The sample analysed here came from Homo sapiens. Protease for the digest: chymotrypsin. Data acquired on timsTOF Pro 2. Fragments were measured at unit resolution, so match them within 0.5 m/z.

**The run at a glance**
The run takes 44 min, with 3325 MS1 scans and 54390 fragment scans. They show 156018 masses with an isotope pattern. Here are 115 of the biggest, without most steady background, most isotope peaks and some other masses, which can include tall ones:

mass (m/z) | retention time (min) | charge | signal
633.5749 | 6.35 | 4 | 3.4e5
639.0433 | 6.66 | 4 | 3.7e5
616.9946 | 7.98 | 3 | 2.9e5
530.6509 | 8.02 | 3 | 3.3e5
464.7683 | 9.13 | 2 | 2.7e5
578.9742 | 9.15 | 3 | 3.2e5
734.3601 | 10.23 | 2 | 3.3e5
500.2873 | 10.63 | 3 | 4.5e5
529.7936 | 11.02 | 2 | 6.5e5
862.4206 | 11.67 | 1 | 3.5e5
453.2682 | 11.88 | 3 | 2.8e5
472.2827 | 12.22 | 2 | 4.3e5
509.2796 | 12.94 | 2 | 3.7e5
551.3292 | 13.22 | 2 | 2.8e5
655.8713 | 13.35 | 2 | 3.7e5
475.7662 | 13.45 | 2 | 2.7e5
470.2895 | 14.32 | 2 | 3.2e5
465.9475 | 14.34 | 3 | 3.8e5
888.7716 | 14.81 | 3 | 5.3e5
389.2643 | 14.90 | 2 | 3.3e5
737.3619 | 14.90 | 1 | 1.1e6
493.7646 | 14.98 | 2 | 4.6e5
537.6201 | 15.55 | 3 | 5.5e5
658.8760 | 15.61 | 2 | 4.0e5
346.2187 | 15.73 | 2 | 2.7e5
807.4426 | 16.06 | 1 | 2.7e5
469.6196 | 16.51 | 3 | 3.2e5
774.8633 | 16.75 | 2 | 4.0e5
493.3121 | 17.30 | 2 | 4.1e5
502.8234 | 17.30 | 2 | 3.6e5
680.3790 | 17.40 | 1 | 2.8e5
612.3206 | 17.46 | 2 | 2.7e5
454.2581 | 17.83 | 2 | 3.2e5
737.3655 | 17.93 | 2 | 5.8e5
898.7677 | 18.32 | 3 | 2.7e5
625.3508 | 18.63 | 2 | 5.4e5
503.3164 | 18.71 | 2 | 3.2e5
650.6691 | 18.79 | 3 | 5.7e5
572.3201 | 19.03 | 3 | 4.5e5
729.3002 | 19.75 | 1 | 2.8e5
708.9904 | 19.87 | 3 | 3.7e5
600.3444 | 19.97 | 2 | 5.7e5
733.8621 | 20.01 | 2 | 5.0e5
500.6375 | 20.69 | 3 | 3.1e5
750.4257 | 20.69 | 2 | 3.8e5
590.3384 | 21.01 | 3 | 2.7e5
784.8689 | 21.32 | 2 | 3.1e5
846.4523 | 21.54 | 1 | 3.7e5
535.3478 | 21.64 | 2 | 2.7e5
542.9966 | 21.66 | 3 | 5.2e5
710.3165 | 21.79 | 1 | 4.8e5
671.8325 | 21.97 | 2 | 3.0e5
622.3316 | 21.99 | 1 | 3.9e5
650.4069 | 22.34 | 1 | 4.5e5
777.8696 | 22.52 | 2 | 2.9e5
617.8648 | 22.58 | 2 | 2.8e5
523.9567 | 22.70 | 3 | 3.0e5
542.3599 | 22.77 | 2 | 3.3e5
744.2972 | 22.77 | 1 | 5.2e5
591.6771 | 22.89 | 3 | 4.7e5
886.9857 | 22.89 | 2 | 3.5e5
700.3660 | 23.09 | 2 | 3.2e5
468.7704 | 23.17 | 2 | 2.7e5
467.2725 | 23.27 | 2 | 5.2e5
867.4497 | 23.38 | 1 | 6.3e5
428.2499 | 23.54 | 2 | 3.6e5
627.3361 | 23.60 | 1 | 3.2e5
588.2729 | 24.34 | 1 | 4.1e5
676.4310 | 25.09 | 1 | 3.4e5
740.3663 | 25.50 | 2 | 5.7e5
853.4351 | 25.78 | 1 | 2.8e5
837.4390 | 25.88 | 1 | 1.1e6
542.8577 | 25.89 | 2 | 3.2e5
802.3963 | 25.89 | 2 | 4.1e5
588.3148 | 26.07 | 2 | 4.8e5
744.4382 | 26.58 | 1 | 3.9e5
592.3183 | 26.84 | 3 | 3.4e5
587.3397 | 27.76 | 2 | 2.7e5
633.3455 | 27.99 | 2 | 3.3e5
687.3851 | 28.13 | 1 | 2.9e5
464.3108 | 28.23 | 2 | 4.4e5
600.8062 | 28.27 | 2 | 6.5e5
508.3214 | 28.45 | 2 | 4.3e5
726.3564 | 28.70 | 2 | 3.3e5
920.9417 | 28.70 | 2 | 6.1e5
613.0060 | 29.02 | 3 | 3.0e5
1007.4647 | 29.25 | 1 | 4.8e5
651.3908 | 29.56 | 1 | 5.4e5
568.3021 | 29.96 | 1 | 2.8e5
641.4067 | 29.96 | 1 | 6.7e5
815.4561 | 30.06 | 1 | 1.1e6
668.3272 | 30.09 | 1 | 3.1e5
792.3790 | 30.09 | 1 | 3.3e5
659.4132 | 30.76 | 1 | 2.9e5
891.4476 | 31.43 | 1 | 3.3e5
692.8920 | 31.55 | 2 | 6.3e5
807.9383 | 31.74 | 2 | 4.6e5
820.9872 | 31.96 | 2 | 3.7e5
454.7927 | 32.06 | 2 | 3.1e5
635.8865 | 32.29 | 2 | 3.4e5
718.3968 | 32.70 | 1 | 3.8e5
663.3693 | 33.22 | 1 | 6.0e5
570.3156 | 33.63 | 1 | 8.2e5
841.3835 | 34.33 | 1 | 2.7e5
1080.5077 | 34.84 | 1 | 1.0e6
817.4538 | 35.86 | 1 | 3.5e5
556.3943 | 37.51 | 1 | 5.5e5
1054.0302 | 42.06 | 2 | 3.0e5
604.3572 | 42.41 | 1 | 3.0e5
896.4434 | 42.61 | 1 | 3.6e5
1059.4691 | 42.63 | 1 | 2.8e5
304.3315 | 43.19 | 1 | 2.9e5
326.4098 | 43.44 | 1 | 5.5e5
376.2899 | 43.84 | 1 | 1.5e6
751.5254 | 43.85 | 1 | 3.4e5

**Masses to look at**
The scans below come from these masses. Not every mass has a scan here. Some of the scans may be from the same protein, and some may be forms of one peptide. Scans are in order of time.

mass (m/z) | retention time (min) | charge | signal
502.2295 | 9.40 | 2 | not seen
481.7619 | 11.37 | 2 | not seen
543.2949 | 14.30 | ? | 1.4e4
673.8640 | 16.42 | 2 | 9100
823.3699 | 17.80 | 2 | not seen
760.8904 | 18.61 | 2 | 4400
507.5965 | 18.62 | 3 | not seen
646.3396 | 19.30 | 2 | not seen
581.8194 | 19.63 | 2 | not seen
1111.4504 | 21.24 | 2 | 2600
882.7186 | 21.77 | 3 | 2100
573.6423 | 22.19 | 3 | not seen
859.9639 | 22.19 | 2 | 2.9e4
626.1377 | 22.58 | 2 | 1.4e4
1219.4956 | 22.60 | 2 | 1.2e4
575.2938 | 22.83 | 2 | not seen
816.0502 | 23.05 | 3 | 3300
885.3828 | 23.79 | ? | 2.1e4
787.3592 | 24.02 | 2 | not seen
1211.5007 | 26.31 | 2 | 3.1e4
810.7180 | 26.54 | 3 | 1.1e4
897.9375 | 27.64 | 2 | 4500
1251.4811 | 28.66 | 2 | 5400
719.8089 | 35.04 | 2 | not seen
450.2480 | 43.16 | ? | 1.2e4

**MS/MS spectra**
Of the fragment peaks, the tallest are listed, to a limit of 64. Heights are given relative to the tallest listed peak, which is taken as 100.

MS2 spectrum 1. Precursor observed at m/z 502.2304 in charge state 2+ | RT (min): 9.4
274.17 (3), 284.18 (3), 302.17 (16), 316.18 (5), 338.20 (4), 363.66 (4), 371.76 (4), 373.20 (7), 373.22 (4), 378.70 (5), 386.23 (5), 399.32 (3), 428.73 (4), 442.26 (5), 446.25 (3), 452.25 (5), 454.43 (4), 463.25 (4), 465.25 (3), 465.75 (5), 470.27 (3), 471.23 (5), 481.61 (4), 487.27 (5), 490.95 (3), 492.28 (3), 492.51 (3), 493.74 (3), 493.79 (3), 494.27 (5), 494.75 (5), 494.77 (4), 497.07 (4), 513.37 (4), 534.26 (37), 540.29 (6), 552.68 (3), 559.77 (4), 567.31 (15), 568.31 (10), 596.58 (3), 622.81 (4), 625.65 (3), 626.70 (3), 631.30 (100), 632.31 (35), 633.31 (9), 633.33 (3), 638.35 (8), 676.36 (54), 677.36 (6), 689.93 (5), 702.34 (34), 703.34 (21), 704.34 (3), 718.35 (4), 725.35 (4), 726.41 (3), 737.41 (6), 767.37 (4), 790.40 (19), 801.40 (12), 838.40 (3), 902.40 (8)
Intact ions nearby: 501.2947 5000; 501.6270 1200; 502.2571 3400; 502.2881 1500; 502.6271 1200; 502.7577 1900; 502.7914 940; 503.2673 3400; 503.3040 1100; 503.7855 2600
Hits:
  SDVAPPRDM(ox) [0.99]
From: Microtubule-associated protein 1B (MAP1B, P46821)
Identified fragments: 274.17 [a_3], 284.18 [b_3-18], 302.17 [b_3], 373.20 [b_4], 442.26 [a_5], 452.25 [b_5-18], 470.27 [b_5], 534.26 [y_4], 567.31 [b_6], 631.30 [y_5], 632.31 [y_5 iso1], 702.34 [y_6], 801.40 [y_7], 838.40 [b_8]

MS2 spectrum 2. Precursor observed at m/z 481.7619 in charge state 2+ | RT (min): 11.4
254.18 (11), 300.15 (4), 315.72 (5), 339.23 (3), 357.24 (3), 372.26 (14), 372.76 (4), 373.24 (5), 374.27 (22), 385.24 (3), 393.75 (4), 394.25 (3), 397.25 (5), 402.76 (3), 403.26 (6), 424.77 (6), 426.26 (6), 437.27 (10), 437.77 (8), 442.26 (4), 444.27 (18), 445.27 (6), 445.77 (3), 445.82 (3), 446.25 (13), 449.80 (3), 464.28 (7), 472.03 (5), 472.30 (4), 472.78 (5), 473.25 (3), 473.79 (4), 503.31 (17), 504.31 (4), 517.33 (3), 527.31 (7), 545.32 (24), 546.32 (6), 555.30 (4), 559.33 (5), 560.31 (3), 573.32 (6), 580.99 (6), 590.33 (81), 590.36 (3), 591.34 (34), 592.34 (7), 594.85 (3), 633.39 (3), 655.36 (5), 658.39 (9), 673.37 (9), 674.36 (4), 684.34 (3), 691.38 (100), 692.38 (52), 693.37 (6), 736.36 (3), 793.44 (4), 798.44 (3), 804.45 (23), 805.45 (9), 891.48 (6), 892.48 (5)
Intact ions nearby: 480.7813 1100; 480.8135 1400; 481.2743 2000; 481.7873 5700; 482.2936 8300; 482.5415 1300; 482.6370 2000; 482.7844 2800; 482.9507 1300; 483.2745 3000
Hits:
  ASLTSEKVQ [0.99]
From: Microtubule-associated protein 1B (MAP1B, P46821)
Identified fragments: 254.18 [b_3-18], 357.24 [y_3-17], 373.24 [b_4], 374.27 [y_3], 437.27 [y_8-18^2+], 442.26 [b_5-18], 446.25 [y_8^2+], 503.31 [y_4], 504.31 [y_4 iso1], 573.32 [y_5-17], 590.33 [y_5], 673.37 [y_6-18], 691.38 [y_6], 692.38 [y_6 iso1], 798.44 [b_8-18], 804.45 [y_7], 805.45 [y_7 iso1], 891.48 [y_8]

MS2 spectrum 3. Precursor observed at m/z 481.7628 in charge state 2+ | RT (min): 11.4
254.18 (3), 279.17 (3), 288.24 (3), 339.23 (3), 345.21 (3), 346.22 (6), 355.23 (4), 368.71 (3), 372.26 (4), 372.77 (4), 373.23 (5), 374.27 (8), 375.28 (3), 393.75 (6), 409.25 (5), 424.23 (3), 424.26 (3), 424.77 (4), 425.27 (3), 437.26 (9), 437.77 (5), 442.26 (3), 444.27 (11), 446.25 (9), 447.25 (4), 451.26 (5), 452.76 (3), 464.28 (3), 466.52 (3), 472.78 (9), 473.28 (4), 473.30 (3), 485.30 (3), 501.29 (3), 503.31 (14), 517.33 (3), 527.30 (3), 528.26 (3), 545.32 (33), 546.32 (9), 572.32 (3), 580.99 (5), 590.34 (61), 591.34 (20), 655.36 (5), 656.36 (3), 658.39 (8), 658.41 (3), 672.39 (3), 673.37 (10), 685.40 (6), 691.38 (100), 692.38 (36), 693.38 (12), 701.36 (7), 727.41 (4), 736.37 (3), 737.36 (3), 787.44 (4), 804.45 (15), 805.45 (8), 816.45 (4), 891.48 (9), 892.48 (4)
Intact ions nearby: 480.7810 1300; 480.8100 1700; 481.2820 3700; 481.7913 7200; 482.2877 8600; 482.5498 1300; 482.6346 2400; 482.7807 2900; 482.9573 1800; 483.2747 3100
The same precursor as scan 2 and at about the same time. Recurring here: scan 2's b_4, y_3, y_4, y_5, y_6, y_7, y_8 and y_8^2+.
Hits:
  ASLTSEKVQ [0.99]
From: Microtubule-associated protein 1B (MAP1B, P46821)
Identified fragments: 254.18 [b_3-18], 355.23 [b_4-18], 373.23 [b_4], 374.27 [y_3], 437.26 [y_8-18^2+], 442.26 [b_5-18], 446.25 [y_8^2+], 472.78 [precursor-18^2+], 485.30 [y_4-18], 503.31 [y_4], 572.32 [y_5-18], 590.34 [y_5], 591.34 [y_5 iso1], 673.37 [y_6-18], 691.38 [y_6], 692.38 [y_6 iso1], 787.44 [y_7-17], 804.45 [y_7], 805.45 [y_7 iso1], 816.45 [b_8], 891.48 [y_8], 892.48 [y_8 iso1]

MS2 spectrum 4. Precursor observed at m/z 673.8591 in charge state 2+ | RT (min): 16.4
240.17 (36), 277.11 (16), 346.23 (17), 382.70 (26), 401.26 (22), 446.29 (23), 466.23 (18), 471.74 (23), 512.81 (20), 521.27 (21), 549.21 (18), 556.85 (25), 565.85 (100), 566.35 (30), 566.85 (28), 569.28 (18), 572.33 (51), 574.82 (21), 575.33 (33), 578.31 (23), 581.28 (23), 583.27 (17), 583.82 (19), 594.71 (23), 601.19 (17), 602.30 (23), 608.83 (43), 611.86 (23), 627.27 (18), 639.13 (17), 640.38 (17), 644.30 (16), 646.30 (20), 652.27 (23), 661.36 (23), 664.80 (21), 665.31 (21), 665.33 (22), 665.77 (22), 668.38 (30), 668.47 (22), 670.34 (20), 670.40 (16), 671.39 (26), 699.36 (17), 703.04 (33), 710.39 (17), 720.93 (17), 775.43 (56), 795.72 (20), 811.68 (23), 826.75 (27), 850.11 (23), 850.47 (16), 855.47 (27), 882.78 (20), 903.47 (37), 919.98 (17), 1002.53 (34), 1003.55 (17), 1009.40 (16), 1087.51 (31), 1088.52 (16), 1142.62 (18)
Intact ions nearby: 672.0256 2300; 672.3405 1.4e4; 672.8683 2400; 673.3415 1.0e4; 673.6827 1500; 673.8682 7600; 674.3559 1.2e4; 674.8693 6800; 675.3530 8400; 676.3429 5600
Hits:
  SEKVQSLEGEKL [0.98]
From: Microtubule-associated protein 1B (MAP1B, P46821)
Identified fragments: 446.29 [y_4], 565.85 [y_10^2+], 572.33 [b_5], 575.33 [y_5], 664.80 [precursor-18^2+], 670.34 [y_6-18], 671.39 [y_6-17], 775.43 [y_7], 903.47 [y_8], 1002.53 [y_9], 1003.55 [y_9 iso1], 1087.51 [b_10], 1088.52 [b_10 iso1]

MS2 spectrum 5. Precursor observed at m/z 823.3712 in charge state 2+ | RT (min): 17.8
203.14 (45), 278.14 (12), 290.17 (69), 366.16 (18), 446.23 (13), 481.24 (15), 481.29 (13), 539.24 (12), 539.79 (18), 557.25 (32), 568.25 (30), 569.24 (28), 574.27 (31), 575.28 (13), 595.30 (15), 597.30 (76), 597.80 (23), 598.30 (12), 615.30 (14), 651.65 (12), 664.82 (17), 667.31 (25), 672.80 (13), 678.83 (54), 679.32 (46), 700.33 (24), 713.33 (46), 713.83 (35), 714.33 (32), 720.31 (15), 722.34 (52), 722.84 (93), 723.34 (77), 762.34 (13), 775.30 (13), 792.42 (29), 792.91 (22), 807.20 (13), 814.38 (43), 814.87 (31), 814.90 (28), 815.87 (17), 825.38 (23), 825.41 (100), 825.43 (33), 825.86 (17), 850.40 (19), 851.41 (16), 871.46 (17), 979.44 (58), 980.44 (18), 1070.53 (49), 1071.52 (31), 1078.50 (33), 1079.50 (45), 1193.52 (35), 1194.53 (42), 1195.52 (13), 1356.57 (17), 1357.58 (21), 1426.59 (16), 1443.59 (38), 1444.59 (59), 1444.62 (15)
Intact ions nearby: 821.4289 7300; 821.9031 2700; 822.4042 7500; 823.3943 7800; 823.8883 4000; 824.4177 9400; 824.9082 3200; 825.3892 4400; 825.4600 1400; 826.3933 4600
Hits:
  HITENGPTEVDYSPS [0.99]
From: Microtubule-associated protein 1B (MAP1B, P46821)
Identified fragments: 203.14 [y_2], 290.17 [y_3], 481.24 [b_4], 539.79 [b_10^2+], 568.25 [y_5], 595.30 [b_5], 597.30 [b_11^2+], 667.31 [y_6], 678.83 [b_12^2+], 722.34 [b_13^2+], 814.38 [precursor-18^2+], 850.40 [b_8], 979.44 [b_9], 980.44 [b_9 iso1], 1078.50 [b_10], 1193.52 [b_11], 1356.57 [b_12], 1426.59 [b_13-17], 1443.59 [b_13]

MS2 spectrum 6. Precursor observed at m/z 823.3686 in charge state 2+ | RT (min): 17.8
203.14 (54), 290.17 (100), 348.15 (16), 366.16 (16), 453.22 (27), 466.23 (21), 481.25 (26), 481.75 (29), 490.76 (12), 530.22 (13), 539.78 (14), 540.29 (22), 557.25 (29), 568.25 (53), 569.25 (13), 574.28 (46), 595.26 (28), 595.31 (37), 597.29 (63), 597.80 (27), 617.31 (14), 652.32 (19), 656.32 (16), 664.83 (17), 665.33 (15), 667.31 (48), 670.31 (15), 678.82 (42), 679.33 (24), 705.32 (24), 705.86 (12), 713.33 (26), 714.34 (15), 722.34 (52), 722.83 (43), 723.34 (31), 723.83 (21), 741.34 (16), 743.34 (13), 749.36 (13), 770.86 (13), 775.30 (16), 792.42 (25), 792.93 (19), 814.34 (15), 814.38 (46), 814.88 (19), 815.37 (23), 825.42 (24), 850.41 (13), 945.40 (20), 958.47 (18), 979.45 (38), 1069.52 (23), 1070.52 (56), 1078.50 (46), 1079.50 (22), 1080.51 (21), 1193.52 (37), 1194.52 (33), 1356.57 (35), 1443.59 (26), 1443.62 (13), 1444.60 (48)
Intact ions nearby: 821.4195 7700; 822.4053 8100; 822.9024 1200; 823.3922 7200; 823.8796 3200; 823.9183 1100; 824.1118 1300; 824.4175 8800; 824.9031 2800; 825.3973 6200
The same precursor as scan 5 and at about the same time. Recurring here: scan 5's b_12, b_12^2+, b_13, b_13^2+, y_2, y_3, y_5 and y_6.
Hits:
  HITENGPTEVDYSPS [0.99]
From: Microtubule-associated protein 1B (MAP1B, P46821)
Identified fragments: 203.14 [y_2], 290.17 [y_3], 453.22 [y_4], 481.25 [b_4], 539.78 [b_10^2+], 568.25 [y_5], 569.25 [y_5 iso1], 595.31 [b_5], 597.29 [b_11^2+], 652.32 [b_6], 667.31 [y_6], 678.82 [b_12^2+], 722.34 [b_13^2+], 749.36 [b_7], 770.86 [b_14^2+], 814.38 [precursor-18^2+], 850.41 [b_8], 979.45 [b_9], 1078.50 [b_10], 1079.50 [b_10 iso1], 1193.52 [b_11], 1194.52 [b_11 iso1], 1356.57 [b_12], 1443.59 [b_13]

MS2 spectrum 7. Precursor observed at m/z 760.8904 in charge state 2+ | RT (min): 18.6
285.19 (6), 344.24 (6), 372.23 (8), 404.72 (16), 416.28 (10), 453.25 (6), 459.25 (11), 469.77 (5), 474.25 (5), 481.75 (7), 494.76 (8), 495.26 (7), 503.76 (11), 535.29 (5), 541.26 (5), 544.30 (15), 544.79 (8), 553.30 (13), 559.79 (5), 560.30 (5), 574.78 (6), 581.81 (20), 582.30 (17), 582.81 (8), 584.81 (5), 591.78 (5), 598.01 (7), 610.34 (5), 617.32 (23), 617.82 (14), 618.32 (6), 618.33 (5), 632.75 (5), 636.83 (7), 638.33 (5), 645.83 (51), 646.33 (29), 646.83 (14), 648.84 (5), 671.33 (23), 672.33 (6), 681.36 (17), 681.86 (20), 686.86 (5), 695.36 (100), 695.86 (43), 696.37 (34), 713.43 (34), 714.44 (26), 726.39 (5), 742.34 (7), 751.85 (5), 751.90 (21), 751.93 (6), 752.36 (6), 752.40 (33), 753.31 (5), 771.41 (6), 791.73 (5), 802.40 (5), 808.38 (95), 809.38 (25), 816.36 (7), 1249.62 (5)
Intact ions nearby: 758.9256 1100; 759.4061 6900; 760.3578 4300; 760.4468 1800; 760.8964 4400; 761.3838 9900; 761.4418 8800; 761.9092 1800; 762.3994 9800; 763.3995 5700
Hits:
  SRQSPDHPTVGAGVL [0.99]
From: Microtubule-associated protein 1B (MAP1B, P46821)
Identified fragments: 344.24 [a_3], 372.23 [b_3], 404.72 [b_7^2+], 416.28 [y_5], 459.25 [b_4], 503.76 [b_9^2+], 553.30 [b_10^2+], 581.81 [b_11^2+], 617.32 [b_12^2+], 645.83 [b_13^2+], 671.33 [b_6], 672.33 [b_6 iso1], 695.36 [b_14^2+], 713.43 [y_8], 751.90 [precursor-18^2+], 808.38 [b_7], 809.38 [b_7 iso1]

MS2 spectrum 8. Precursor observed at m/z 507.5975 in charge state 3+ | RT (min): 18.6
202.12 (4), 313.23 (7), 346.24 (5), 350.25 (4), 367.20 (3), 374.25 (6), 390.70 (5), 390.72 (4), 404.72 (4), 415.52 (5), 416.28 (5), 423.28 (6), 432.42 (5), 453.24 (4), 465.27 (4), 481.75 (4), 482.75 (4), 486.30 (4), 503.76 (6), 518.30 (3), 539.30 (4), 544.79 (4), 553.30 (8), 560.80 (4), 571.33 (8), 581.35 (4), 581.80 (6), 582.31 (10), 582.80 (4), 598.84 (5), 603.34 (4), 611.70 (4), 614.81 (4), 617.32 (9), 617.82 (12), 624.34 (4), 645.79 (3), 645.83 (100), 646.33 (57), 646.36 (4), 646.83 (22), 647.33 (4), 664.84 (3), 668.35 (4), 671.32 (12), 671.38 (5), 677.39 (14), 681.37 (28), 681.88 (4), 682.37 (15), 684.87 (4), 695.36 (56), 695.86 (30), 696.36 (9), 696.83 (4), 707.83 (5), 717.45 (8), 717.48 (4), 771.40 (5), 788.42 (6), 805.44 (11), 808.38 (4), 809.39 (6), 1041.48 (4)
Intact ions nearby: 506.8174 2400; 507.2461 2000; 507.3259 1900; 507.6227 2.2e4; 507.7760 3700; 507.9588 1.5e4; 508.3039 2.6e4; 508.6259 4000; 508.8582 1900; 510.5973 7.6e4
The same neutral mass as scan 7, at another charge and at about the same time. Recurring here: scan 7's b_7, b_7^2+, b_9^2+, b_10^2+, b_11^2+, b_12^2+, b_13^2+ and b_14^2+.
Hits:
  SRQSPDHPTVGAGVL [0.99]
From: Microtubule-associated protein 1B (MAP1B, P46821)
Identified fragments: 404.72 [b_7^2+], 453.24 [b_8^2+], 503.76 [b_9^2+], 539.30 [b_5-17], 553.30 [b_10^2+], 581.80 [b_11^2+], 617.32 [b_12^2+], 645.83 [b_13^2+], 671.32 [b_6], 695.36 [b_14^2+], 717.45 [y_14^2+], 808.38 [b_7]

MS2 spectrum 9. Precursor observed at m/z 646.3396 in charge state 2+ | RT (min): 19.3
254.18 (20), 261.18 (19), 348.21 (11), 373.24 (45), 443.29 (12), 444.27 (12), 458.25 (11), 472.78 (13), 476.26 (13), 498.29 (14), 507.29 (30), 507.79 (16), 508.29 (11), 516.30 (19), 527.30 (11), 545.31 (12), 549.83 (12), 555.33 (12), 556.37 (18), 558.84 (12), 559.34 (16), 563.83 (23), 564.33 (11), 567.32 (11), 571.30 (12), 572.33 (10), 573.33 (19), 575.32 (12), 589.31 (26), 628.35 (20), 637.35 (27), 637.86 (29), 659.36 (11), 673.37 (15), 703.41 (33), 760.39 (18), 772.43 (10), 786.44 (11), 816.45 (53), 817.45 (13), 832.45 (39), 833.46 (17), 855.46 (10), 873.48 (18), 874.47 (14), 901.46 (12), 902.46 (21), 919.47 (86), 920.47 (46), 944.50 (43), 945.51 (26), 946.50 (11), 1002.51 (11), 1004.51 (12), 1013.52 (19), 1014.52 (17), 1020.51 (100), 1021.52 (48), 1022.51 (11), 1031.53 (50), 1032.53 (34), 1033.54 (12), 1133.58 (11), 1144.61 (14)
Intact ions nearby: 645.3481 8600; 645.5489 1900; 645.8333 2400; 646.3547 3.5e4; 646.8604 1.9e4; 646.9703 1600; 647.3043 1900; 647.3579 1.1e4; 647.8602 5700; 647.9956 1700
Compared with scan 3, the neutral mass is about 329.15 Da heavier. The peaks in common include that scan's b_4 and b_8. Shifted by that mass: scan 3's y_3 to 703.41 (y_6 here), y_4 to 832.45 (y_7 here), y_5 to 919.47 (y_8 here), y_6 to 1020.51 (y_9 here), y_7 to 1133.58 (y_10 here).
Hits:
  ASLTSEKVQSLE [0.99]
From: Microtubule-associated protein 1B (MAP1B, P46821)
Identified fragments: 254.18 [b_3-18], 261.18 [y_2], 348.21 [y_3], 373.24 [b_4], 458.25 [y_4-18], 476.26 [y_4], 567.32 [y_10^2+], 571.30 [b_6-18], 575.32 [y_5], 589.31 [b_6], 637.35 [precursor-18^2+], 703.41 [y_6], 816.45 [b_8], 817.45 [b_8 iso1], 832.45 [y_7], 833.46 [y_7 iso1], 901.46 [y_8-18], 902.46 [y_8-17], 919.47 [y_8], 920.47 [y_8 iso1], 944.50 [b_9], 945.51 [b_9 iso1], 1002.51 [y_9-18], 1013.52 [b_10-18], 1020.51 [y_9], 1021.52 [y_9 iso1], 1031.53 [b_10], 1032.53 [b_10 iso1], 1133.58 [y_10], 1144.61 [b_11]

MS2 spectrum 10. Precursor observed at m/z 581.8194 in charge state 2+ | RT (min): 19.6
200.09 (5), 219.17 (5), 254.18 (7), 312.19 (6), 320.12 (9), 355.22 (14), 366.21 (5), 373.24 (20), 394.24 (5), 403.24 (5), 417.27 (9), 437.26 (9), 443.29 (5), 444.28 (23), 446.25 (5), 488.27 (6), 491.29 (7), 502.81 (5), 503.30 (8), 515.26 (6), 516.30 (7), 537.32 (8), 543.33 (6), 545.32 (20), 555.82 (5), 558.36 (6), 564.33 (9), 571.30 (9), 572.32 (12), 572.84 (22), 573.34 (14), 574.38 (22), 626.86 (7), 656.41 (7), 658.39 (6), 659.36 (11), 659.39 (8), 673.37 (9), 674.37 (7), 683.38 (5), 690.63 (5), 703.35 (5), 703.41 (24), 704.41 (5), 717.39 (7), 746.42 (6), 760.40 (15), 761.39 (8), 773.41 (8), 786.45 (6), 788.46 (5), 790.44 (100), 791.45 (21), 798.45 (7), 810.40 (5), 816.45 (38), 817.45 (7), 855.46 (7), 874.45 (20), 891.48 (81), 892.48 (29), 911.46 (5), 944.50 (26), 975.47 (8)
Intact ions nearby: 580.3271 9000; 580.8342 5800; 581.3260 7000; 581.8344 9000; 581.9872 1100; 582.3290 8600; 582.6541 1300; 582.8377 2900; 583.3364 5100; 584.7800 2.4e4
Relative to scan 9, the neutral mass is about 129.04 Da lighter. The peaks in common include scan 9's b_4, b_8 and b_9. Shifted by that mass: that scan's y_3 to 219.17 (y_2 here), y_5 to 446.25 (y_4 here), y_6 to 574.38 (y_5 here), y_7 to 703.41 (y_6 here), y_8 to 790.44 (y_7 here).
Hits:
  ASLTSEKVQSL [0.99]
From: Microtubule-associated protein 1B (MAP1B, P46821)
Identified fragments: 219.17 [y_2], 254.18 [b_3-18], 355.22 [b_4-18], 373.24 [b_4], 437.26 [y_8-18^2+], 446.25 [y_4], 502.81 [y_9^2+], 571.30 [b_6-18], 572.84 [precursor-18^2+], 574.38 [y_5], 703.41 [y_6], 704.41 [y_6 iso1], 717.39 [b_7], 773.41 [y_7-17], 788.46 [a_8], 790.44 [y_7], 791.45 [y_7 iso1], 798.45 [b_8-18], 816.45 [b_8], 817.45 [b_8 iso1], 874.45 [y_8-17], 891.48 [y_8], 892.48 [y_8 iso1], 944.50 [b_9]

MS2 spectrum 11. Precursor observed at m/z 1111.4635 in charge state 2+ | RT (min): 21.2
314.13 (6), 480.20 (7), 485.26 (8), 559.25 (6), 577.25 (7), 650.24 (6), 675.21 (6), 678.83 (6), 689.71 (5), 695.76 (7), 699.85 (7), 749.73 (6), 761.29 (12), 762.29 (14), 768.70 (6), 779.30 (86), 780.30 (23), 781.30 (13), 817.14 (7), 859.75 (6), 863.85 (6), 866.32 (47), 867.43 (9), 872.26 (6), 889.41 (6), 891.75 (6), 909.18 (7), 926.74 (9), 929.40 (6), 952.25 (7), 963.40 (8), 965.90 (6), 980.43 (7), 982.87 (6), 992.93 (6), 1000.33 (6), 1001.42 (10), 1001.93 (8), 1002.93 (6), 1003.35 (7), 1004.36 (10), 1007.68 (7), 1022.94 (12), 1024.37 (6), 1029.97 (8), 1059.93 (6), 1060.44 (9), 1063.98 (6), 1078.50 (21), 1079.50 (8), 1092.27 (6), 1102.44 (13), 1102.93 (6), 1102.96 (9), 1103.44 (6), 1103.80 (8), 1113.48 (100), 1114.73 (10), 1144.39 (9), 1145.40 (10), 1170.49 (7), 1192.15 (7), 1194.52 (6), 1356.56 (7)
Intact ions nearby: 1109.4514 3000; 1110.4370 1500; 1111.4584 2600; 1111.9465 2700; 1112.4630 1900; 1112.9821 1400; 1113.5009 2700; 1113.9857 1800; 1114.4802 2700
Relative to scan 5, the neutral mass is about 576.18 Da heavier. Recurring here: scan 5's b_10 and b_12. Moved by the same mass: that scan's y_2 to 779.30 (y_7 here), y_3 to 866.32 (y_8 here), y_5 to 1144.39 (y_10 here).
Hits:
  HITENGPTEVDYSPSDMQDS [0.90]
From: Microtubule-associated protein 1B (MAP1B, P46821)
Identified fragments: 480.20 [y_4], 761.29 [y_7-18], 762.29 [y_7-17], 779.30 [y_7], 780.30 [y_7 iso1], 866.32 [y_8], 867.43 [y_8 iso1], 1001.42 [b_18^2+], 1060.44 [b_10-18], 1078.50 [b_10], 1079.50 [b_10 iso1], 1102.44 [precursor-18^2+], 1144.39 [y_10], 1356.56 [b_12]

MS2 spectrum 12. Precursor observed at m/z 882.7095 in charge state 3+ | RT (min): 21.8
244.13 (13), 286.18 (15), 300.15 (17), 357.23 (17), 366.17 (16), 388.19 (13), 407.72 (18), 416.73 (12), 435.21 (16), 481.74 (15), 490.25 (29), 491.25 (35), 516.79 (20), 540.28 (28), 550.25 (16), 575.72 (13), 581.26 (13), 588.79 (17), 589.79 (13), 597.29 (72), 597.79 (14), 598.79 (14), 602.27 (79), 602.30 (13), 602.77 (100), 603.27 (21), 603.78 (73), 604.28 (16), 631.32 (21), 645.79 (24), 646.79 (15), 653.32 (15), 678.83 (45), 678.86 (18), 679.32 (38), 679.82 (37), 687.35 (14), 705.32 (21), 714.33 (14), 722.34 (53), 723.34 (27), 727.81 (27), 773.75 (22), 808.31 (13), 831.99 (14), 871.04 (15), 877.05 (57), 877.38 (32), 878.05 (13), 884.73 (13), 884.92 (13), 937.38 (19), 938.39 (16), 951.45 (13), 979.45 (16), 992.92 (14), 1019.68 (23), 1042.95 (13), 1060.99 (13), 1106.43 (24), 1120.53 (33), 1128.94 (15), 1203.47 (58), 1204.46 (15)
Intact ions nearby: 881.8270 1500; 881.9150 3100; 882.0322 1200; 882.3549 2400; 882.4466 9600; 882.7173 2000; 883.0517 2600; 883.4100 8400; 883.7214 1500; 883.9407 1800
Against scan 5, the neutral mass is about 1000.38 Da heavier. Shared peaks include that scan's b_9, b_11^2+, b_12^2+ and b_13^2+. Shifted by that mass: scan 5's y_2 to 1203.47 (y_11 here).
Hits:
  HITENGPTEVDYSPSDMQDSSLSH [0.90]
From: Microtubule-associated protein 1B (MAP1B, P46821)
Identified fragments: 490.25 [b_9^2+], 597.29 [b_11^2+], 602.27 [y_11^2+], 645.79 [y_12^2+], 678.83 [b_12^2+], 722.34 [b_13^2+], 877.05 [precursor-18^3+], 937.38 [b_17^2+], 979.45 [b_9], 1019.68 [y_9], 1106.43 [y_10], 1203.47 [y_11], 1204.46 [y_11 iso1]

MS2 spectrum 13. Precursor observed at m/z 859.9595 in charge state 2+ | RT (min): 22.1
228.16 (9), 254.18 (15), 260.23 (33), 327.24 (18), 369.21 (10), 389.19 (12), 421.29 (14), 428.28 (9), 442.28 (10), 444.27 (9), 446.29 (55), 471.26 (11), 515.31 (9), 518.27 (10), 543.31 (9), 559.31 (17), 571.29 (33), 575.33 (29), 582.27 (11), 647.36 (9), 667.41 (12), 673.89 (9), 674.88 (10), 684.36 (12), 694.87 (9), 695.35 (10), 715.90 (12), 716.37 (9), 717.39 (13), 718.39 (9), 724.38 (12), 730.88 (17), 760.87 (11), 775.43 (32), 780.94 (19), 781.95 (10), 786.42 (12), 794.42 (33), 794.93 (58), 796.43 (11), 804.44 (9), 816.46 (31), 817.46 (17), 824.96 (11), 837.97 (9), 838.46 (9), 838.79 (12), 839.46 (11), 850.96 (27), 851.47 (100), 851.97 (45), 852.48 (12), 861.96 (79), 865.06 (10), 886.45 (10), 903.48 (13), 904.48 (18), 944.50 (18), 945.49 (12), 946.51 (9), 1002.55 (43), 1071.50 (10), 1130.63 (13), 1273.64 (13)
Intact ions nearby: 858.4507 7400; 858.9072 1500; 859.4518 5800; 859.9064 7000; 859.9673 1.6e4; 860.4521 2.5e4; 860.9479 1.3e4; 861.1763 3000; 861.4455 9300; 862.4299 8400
Against scan 4, this peptide measures about 372.20 Da heavier. Shared peaks include scan 4's y_4, y_5, y_7, y_8 and y_9. Moved by the same mass: scan 4's b_5 to 944.50 (b_9 here).
Hits:
  ASLTSEKVQSLEGEKL [0.99]
From: Microtubule-associated protein 1B (MAP1B, P46821)
Identified fragments: 254.18 [b_3-18], 260.23 [y_2], 389.19 [y_3], 428.28 [y_4-18], 442.28 [b_5-18], 446.29 [y_4], 571.29 [b_6-18], 575.33 [y_5], 673.89 [y_12^2+], 717.39 [b_7], 724.38 [y_13^2+], 775.43 [y_7], 780.94 [y_14^2+], 794.42 [b_15^2+], 816.46 [b_8], 817.46 [b_8 iso1], 850.96 [precursor-18^2+], 886.45 [y_8-17], 903.48 [y_8], 944.50 [b_9], 945.49 [b_9 iso1], 1002.55 [y_9], 1130.63 [y_10], 1273.64 [b_12]

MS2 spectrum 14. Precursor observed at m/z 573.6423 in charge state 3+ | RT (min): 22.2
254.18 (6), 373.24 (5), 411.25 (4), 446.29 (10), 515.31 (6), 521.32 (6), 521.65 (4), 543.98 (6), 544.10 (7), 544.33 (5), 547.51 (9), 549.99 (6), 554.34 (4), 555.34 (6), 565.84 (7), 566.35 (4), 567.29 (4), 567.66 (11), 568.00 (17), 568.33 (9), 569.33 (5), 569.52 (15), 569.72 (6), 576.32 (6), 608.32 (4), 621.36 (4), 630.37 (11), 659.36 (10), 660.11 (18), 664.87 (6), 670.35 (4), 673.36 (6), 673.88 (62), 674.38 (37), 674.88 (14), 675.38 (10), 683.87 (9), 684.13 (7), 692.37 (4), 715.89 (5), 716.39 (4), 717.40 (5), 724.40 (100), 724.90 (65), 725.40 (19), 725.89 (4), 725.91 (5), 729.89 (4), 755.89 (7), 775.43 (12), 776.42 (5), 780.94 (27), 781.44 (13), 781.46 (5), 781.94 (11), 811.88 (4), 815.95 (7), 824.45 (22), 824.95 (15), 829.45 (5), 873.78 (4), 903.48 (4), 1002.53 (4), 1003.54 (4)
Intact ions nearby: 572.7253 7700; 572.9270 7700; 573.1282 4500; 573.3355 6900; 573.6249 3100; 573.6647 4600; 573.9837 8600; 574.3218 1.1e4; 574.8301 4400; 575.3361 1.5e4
The same neutral mass as scan 13, in a different charge state and at about the same time. The peaks in common include that scan's b_7, y_4, y_7, y_8, y_9, y_12^2+, y_13^2+ and y_14^2+.
Hits:
  ASLTSEKVQSLEGEKL [0.99]
From: Microtubule-associated protein 1B (MAP1B, P46821)
Identified fragments: 254.18 [b_3-18], 373.24 [b_4], 446.29 [y_4], 565.84 [y_10^2+], 568.00 [precursor-18^3+], 630.37 [y_11^2+], 670.35 [y_6-18], 673.88 [y_12^2+], 717.40 [b_7], 724.40 [y_13^2+], 775.43 [y_7], 776.42 [y_7 iso1], 780.94 [y_14^2+], 824.45 [y_15^2+], 903.48 [y_8], 1002.53 [y_9]

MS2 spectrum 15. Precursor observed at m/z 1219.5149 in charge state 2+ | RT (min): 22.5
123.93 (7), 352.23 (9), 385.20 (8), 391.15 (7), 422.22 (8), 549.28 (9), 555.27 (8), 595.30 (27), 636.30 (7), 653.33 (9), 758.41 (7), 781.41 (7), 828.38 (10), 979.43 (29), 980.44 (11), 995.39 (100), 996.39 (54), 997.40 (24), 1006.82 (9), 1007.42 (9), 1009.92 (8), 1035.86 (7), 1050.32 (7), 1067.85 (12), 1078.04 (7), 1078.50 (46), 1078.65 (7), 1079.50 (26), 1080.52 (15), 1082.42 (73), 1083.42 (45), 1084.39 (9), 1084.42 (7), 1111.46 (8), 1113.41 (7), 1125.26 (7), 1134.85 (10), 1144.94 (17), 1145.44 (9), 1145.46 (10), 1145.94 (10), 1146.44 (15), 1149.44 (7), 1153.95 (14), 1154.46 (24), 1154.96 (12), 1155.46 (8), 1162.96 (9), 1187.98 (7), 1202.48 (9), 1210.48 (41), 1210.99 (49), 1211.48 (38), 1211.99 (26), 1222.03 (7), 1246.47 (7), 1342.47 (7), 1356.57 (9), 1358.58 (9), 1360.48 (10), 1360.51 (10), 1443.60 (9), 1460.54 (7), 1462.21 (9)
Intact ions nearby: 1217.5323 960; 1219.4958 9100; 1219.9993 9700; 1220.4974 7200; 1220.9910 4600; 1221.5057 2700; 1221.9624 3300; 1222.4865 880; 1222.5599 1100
Compared with scan 11, the neutral mass is about 216.10 Da heavier. Recurring here: scan 11's b_10 and b_12. Moved by the same mass: that scan's y_7 to 995.39 (y_9 here), y_8 to 1082.42 (y_10 here), y_10 to 1360.48 (y_12 here).
Hits:
  HITENGPTEVDYSPSDM(ox)QDSSL [0.90]
From: Microtubule-associated protein 1B (MAP1B, P46821)
Identified fragments: 352.23 [b_3], 549.28 [y_5], 595.30 [b_5], 979.43 [b_9], 980.44 [b_9 iso1], 995.39 [y_9], 996.39 [y_9 iso1], 1078.50 [b_10], 1082.42 [y_10], 1083.42 [y_10 iso1], 1153.95 [b_21^2+], 1210.99 [precursor-18^2+], 1342.47 [y_12-18], 1356.57 [b_12], 1360.48 [y_12], 1443.60 [b_13]

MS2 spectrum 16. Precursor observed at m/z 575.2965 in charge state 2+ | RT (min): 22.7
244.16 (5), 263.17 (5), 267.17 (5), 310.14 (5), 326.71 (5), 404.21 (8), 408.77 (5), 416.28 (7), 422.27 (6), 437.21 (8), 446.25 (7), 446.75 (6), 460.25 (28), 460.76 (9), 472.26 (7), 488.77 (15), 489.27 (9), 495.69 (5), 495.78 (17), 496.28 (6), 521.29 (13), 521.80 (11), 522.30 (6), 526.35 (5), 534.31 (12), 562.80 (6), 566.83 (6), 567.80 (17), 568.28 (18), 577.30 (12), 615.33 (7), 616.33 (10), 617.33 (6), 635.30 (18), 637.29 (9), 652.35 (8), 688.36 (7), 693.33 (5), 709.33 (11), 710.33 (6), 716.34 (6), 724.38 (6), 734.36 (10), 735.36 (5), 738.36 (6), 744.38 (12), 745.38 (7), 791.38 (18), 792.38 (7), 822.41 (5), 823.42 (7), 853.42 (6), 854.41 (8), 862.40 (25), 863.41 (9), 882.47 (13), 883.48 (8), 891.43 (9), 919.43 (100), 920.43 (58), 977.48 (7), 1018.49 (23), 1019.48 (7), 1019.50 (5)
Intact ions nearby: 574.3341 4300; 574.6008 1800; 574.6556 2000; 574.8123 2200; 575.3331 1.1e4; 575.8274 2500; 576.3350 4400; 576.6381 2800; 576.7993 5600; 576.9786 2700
Against scan 7, the neutral mass is about 371.19 Da lighter. Recurring here: scan 7's y_5. Moved by the same mass, divided by the ion's charge: that scan's b_7 to 437.21 (b_4 here), b_13^2+ to 460.25 (b_10^2+ here).
Hits:
  SPDHPTVGAGVL [0.99]
From: Microtubule-associated protein 1B (MAP1B, P46821)
Identified fragments: 416.28 [y_5], 437.21 [b_4], 460.25 [b_10^2+], 534.31 [b_5], 616.33 [y_7], 635.30 [b_6], 716.34 [b_7-18], 734.36 [b_7], 735.36 [b_7 iso1], 791.38 [b_8], 792.38 [b_8 iso1], 862.40 [b_9], 863.41 [b_9 iso1], 891.43 [a_10], 919.43 [b_10], 920.43 [b_10 iso1], 1018.49 [b_11], 1019.48 [b_11 iso1]

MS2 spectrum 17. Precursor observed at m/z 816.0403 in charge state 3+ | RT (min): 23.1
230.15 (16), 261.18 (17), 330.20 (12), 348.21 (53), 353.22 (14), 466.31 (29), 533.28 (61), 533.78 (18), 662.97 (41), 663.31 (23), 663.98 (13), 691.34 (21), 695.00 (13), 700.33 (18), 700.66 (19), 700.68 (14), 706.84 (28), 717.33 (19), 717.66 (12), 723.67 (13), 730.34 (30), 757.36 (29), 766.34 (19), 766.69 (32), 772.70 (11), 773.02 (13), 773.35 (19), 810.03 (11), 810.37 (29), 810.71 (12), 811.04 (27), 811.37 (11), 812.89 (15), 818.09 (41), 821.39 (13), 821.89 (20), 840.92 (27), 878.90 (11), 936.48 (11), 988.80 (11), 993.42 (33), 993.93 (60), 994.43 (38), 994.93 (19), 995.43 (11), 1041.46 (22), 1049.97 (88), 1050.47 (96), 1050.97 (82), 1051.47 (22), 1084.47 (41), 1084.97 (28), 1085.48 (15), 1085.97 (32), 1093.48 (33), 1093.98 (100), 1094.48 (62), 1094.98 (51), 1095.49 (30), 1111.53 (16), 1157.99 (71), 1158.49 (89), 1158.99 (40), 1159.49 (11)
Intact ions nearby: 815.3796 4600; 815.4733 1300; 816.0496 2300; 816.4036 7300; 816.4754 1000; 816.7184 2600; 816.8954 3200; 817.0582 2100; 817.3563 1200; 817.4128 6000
Hits:
  SHKIPPM(ox)EEPSYTQDNDLSEL [0.98]
From: Microtubule-associated protein 1B (MAP1B, P46821)
Identified fragments: 261.18 [y_2], 330.20 [y_3-18], 348.21 [y_3], 353.22 [b_3], 466.31 [b_4], 533.28 [b_9^2+], 662.97 [b_17^3+], 700.66 [b_18^3+], 706.84 [b_12^2+], 757.36 [b_13^2+], 810.37 [precursor-18^3+], 821.39 [b_14^2+], 878.90 [b_15^2+], 936.48 [b_8], 993.93 [b_17^2+], 1050.47 [b_18^2+], 1093.98 [b_19^2+], 1111.53 [y_19^2+], 1158.49 [b_20^2+]

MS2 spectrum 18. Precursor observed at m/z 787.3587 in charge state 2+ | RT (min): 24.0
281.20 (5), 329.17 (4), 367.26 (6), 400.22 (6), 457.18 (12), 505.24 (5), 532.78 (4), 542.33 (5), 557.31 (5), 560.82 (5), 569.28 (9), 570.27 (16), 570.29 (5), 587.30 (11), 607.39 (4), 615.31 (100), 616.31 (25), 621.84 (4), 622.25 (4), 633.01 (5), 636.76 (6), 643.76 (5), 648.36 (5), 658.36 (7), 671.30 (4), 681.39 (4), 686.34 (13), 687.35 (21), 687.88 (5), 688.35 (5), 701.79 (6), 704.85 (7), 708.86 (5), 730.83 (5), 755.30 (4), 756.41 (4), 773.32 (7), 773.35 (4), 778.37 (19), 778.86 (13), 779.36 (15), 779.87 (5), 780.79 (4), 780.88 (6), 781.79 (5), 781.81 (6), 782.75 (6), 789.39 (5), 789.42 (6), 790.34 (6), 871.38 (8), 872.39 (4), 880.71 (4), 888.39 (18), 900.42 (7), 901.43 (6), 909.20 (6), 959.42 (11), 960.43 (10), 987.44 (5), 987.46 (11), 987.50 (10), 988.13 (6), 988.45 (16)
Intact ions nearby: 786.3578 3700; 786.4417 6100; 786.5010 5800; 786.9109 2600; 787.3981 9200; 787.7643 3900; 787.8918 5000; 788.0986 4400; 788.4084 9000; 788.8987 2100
Hits:
  QEDTLSDVAPPRDM [0.90]
From: Microtubule-associated protein 1B (MAP1B, P46821)
Identified fragments: 457.18 [b_4-17], 569.28 [b_5-18], 570.27 [b_5-17], 587.30 [b_5], 615.31 [y_5], 616.31 [y_5 iso1], 686.34 [y_6], 778.37 [precursor-18^2+], 789.42 [b_7], 871.38 [b_8-17], 872.39 [b_8-17 iso1], 888.39 [b_8], 900.42 [y_8], 959.42 [b_9], 987.46 [y_9]

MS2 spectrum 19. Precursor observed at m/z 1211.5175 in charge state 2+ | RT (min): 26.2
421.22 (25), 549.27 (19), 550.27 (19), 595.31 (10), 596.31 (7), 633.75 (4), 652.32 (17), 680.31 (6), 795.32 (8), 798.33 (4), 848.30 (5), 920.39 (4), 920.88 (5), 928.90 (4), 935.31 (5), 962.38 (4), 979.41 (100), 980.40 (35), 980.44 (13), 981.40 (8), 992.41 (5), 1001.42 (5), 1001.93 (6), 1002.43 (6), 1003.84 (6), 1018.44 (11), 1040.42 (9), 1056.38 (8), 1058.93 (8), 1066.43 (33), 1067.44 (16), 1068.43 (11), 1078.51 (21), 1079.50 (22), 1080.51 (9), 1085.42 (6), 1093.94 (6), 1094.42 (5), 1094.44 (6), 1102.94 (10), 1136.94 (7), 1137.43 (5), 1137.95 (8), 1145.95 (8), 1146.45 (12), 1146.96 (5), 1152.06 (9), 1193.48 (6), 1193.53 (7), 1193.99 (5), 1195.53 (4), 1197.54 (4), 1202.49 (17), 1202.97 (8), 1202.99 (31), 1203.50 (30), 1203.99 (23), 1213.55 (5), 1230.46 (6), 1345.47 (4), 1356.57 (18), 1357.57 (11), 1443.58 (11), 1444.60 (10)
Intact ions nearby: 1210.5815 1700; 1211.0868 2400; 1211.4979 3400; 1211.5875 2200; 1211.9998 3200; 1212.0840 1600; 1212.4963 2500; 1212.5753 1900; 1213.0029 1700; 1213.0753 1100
Compared with scan 15, the neutral mass is about 15.99 Da lighter. Recurring here: that scan's b_5, b_10, b_12 and y_5. Moved by the same mass, divided by the ion's charge: that scan's b_21^2+ to 1145.95, y_10 to 1066.43.
Hits:
  HITENGPTEVDYSPSDMQDSSL [0.99]
From: Microtubule-associated protein 1B (MAP1B, P46821)
Identified fragments: 421.22 [y_4], 549.27 [y_5], 595.31 [b_5], 652.32 [b_6], 680.31 [y_6], 795.32 [y_7], 979.41 [y_9 or b_9], 1066.43 [y_10], 1067.44 [y_10 iso1], 1078.51 [b_10], 1145.95 [b_21^2+], 1193.53 [b_11], 1202.99 [precursor-18^2+], 1203.50 [precursor-17^2+], 1356.57 [b_12], 1357.57 [b_12 iso1], 1443.58 [y_13 or b_13]

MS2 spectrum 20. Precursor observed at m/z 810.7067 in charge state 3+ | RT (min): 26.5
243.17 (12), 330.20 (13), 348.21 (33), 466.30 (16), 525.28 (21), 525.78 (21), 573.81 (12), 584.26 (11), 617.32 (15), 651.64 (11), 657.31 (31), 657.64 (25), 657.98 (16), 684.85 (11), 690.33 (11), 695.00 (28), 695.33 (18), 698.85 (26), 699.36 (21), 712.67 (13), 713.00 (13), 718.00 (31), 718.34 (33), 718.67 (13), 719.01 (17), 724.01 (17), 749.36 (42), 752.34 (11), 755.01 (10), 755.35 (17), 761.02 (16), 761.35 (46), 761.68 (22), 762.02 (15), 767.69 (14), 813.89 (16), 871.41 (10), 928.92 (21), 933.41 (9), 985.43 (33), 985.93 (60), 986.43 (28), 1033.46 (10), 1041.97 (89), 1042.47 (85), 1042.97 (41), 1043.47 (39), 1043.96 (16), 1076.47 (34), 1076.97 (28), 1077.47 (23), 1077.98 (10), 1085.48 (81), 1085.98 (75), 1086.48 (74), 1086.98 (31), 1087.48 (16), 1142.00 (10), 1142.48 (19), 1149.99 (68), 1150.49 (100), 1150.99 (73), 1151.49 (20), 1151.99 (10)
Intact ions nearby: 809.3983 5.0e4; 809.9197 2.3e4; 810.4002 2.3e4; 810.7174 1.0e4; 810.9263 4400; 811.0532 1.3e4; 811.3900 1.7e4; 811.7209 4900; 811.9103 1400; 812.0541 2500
Relative to scan 17, this peptide measures about 16.00 Da lighter. Recurring here: scan 17's b_4 and y_3. Moved by the same mass, divided by the ion's charge: that scan's b_9^2+ to 525.28, b_12^2+ to 698.85, b_13^2+ to 749.36, b_17^2+ to 985.93, b_17^3+ to 657.31.
Hits:
  SHKIPPMEEPSYTQDNDLSEL [0.99]
From: Microtubule-associated protein 1B (MAP1B, P46821)
Identified fragments: 243.17 [y_2-18], 330.20 [y_3-18], 348.21 [y_3], 466.30 [b_4], 525.28 [b_9^2+], 573.81 [b_10^2+], 617.32 [b_11^2+], 657.31 [b_17^3+], 690.33 [y_6], 695.33 [b_18^3+], 698.85 [b_12^2+], 749.36 [b_13^2+], 933.41 [y_8], 985.93 [b_17^2+], 1041.97 [b_18^2+], 1085.48 [b_19^2+], 1150.49 [b_20^2+]

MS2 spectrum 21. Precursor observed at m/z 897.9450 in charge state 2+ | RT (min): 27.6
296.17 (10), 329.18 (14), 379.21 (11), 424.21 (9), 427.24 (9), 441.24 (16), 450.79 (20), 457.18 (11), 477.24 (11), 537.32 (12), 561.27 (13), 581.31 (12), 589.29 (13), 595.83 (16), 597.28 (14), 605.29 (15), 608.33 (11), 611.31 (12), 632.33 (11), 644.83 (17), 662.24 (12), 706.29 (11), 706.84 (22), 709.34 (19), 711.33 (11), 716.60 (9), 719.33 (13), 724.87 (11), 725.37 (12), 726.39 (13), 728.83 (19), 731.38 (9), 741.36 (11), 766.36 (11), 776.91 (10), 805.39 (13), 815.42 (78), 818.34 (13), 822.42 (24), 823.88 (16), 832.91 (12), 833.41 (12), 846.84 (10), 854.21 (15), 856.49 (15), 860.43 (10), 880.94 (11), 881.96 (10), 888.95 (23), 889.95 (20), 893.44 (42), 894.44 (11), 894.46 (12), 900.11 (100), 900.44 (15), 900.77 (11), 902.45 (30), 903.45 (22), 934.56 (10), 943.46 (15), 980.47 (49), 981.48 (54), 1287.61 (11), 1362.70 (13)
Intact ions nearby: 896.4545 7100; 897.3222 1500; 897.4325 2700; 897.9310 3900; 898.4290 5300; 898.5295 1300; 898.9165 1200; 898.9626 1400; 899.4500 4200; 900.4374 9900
Hits:
  SAHTPSQIASPLQEDTL [0.99]
From: Microtubule-associated protein 1B (MAP1B, P46821)
Identified fragments: 296.17 [b_3], 379.21 [b_4-18], 477.24 [y_4], 581.31 [b_6], 605.29 [y_5], 709.34 [b_7], 805.39 [b_8-17], 815.42 [y_7], 822.42 [b_8], 888.95 [precursor-18^2+], 893.44 [b_9], 894.44 [b_9 iso1], 902.45 [y_8], 903.45 [y_8 iso1], 980.47 [b_10]

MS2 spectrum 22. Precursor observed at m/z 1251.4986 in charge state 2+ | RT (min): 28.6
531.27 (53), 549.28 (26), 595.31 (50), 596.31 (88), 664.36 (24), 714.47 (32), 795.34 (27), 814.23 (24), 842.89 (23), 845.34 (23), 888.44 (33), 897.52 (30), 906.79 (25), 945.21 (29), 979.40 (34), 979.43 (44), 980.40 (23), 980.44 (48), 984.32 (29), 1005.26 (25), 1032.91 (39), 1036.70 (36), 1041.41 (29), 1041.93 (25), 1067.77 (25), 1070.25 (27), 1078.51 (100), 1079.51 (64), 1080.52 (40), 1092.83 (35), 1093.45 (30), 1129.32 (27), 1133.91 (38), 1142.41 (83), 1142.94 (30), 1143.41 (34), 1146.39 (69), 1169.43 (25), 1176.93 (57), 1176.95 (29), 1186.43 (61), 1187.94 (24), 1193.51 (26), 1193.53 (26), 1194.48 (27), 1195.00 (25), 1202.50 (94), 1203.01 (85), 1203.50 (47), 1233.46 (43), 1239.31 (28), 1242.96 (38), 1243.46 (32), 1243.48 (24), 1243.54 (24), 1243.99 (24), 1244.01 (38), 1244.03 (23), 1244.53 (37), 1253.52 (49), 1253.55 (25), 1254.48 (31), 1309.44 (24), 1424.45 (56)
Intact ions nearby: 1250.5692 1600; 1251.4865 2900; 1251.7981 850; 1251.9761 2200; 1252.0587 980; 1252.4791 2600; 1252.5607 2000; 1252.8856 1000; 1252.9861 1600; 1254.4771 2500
Compared with scan 19, the neutral mass is about 79.96 Da heavier. The peaks in common include that scan's b_5, b_10, b_11, y_5 and y_7. Moved by the same mass: that scan's y_10 to 1146.39.
Hits:
  HITENGPTEVDYS(ph)PSDMQDSSL [0.95]
From: Microtubule-associated protein 1B (MAP1B, P46821)
Identified fragments: 549.28 [y_5], 595.31 [b_5], 795.34 [y_7], 979.40 [y_9 or b_9], 1041.41 [b_18^2+], 1078.51 [b_10], 1079.51 [b_10 iso1], 1093.45 [b_20-98^2+], 1129.32 [y_10-17], 1146.39 [y_10], 1193.51 [b_11], 1202.50 [precursor-98^2+], 1309.44 [y_11], 1424.45 [y_12]

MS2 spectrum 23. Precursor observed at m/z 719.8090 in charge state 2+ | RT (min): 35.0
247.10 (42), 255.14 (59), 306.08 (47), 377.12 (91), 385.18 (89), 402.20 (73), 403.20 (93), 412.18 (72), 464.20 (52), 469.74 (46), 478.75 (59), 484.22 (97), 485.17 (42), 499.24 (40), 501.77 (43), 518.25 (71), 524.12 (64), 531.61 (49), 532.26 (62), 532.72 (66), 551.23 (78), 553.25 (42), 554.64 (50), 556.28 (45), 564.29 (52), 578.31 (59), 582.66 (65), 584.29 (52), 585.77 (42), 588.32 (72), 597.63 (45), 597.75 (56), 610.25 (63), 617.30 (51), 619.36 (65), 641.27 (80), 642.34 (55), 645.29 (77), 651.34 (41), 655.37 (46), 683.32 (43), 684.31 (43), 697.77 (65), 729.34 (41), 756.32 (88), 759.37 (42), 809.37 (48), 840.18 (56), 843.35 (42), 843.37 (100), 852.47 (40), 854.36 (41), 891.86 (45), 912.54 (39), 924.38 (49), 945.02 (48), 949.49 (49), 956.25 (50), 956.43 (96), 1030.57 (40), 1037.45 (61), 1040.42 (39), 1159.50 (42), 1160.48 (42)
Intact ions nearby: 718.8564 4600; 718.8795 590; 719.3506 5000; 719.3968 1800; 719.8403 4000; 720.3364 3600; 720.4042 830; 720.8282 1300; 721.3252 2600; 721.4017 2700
Hits:
  GQESPEQSLAMDF [0.90]
From: Microtubule-associated protein 1B (MAP1B, P46821)
Identified fragments: 385.18 [b_4-17], 402.20 [b_4], 412.18 [y_3], 499.24 [b_5], 683.32 [y_6], 756.32 [b_7], 843.37 [b_8], 956.43 [b_9], 1037.45 [y_9]

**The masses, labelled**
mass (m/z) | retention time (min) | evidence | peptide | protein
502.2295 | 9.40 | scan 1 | SDVAPPRDM(ox) | MAP1B
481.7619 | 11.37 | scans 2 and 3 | ASLTSEKVQ | MAP1B
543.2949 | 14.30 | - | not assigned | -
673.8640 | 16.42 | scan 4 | SEKVQSLEGEKL | MAP1B
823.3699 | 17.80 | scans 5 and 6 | HITENGPTEVDYSPS | MAP1B
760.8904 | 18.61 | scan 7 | SRQSPDHPTVGAGVL | MAP1B
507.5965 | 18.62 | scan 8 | SRQSPDHPTVGAGVL | MAP1B
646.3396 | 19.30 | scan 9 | ASLTSEKVQSLE | MAP1B
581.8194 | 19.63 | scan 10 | ASLTSEKVQSL | MAP1B
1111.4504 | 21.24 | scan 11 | HITENGPTEVDYSPSDMQDS | MAP1B
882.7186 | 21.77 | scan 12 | HITENGPTEVDYSPSDMQDSSLSH | MAP1B
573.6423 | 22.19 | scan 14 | ASLTSEKVQSLEGEKL | MAP1B
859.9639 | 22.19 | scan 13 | ASLTSEKVQSLEGEKL | MAP1B
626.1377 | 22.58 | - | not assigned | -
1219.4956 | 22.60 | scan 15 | HITENGPTEVDYSPSDM(ox)QDSSL | MAP1B
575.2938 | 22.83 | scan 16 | SPDHPTVGAGVL | MAP1B
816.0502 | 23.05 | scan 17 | SHKIPPM(ox)EEPSYTQDNDLSEL | MAP1B
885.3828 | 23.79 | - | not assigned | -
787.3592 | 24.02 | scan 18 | QEDTLSDVAPPRDM | MAP1B
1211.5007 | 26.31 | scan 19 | HITENGPTEVDYSPSDMQDSSL | MAP1B
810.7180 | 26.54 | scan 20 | SHKIPPMEEPSYTQDNDLSEL | MAP1B
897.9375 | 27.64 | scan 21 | SAHTPSQIASPLQEDTL | MAP1B
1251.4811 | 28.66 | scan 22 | HITENGPTEVDYS(ph)PSDMQDSSL | MAP1B
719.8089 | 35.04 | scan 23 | GQESPEQSLAMDF | MAP1B
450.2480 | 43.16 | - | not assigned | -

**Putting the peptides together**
- Scans 1, 2, 3, 4, 5, 6, 7, 8, 9, 10, 11, 12, 13, 14, 15, 16, 17, 18, 19, 20, 21, 22 and 23: 16 peptides of Microtubule-associated protein 1B (MAP1B, P46821). These scans cover residues 1650-1720, 1734-1759 and 1763-1778 of its 2468 residues.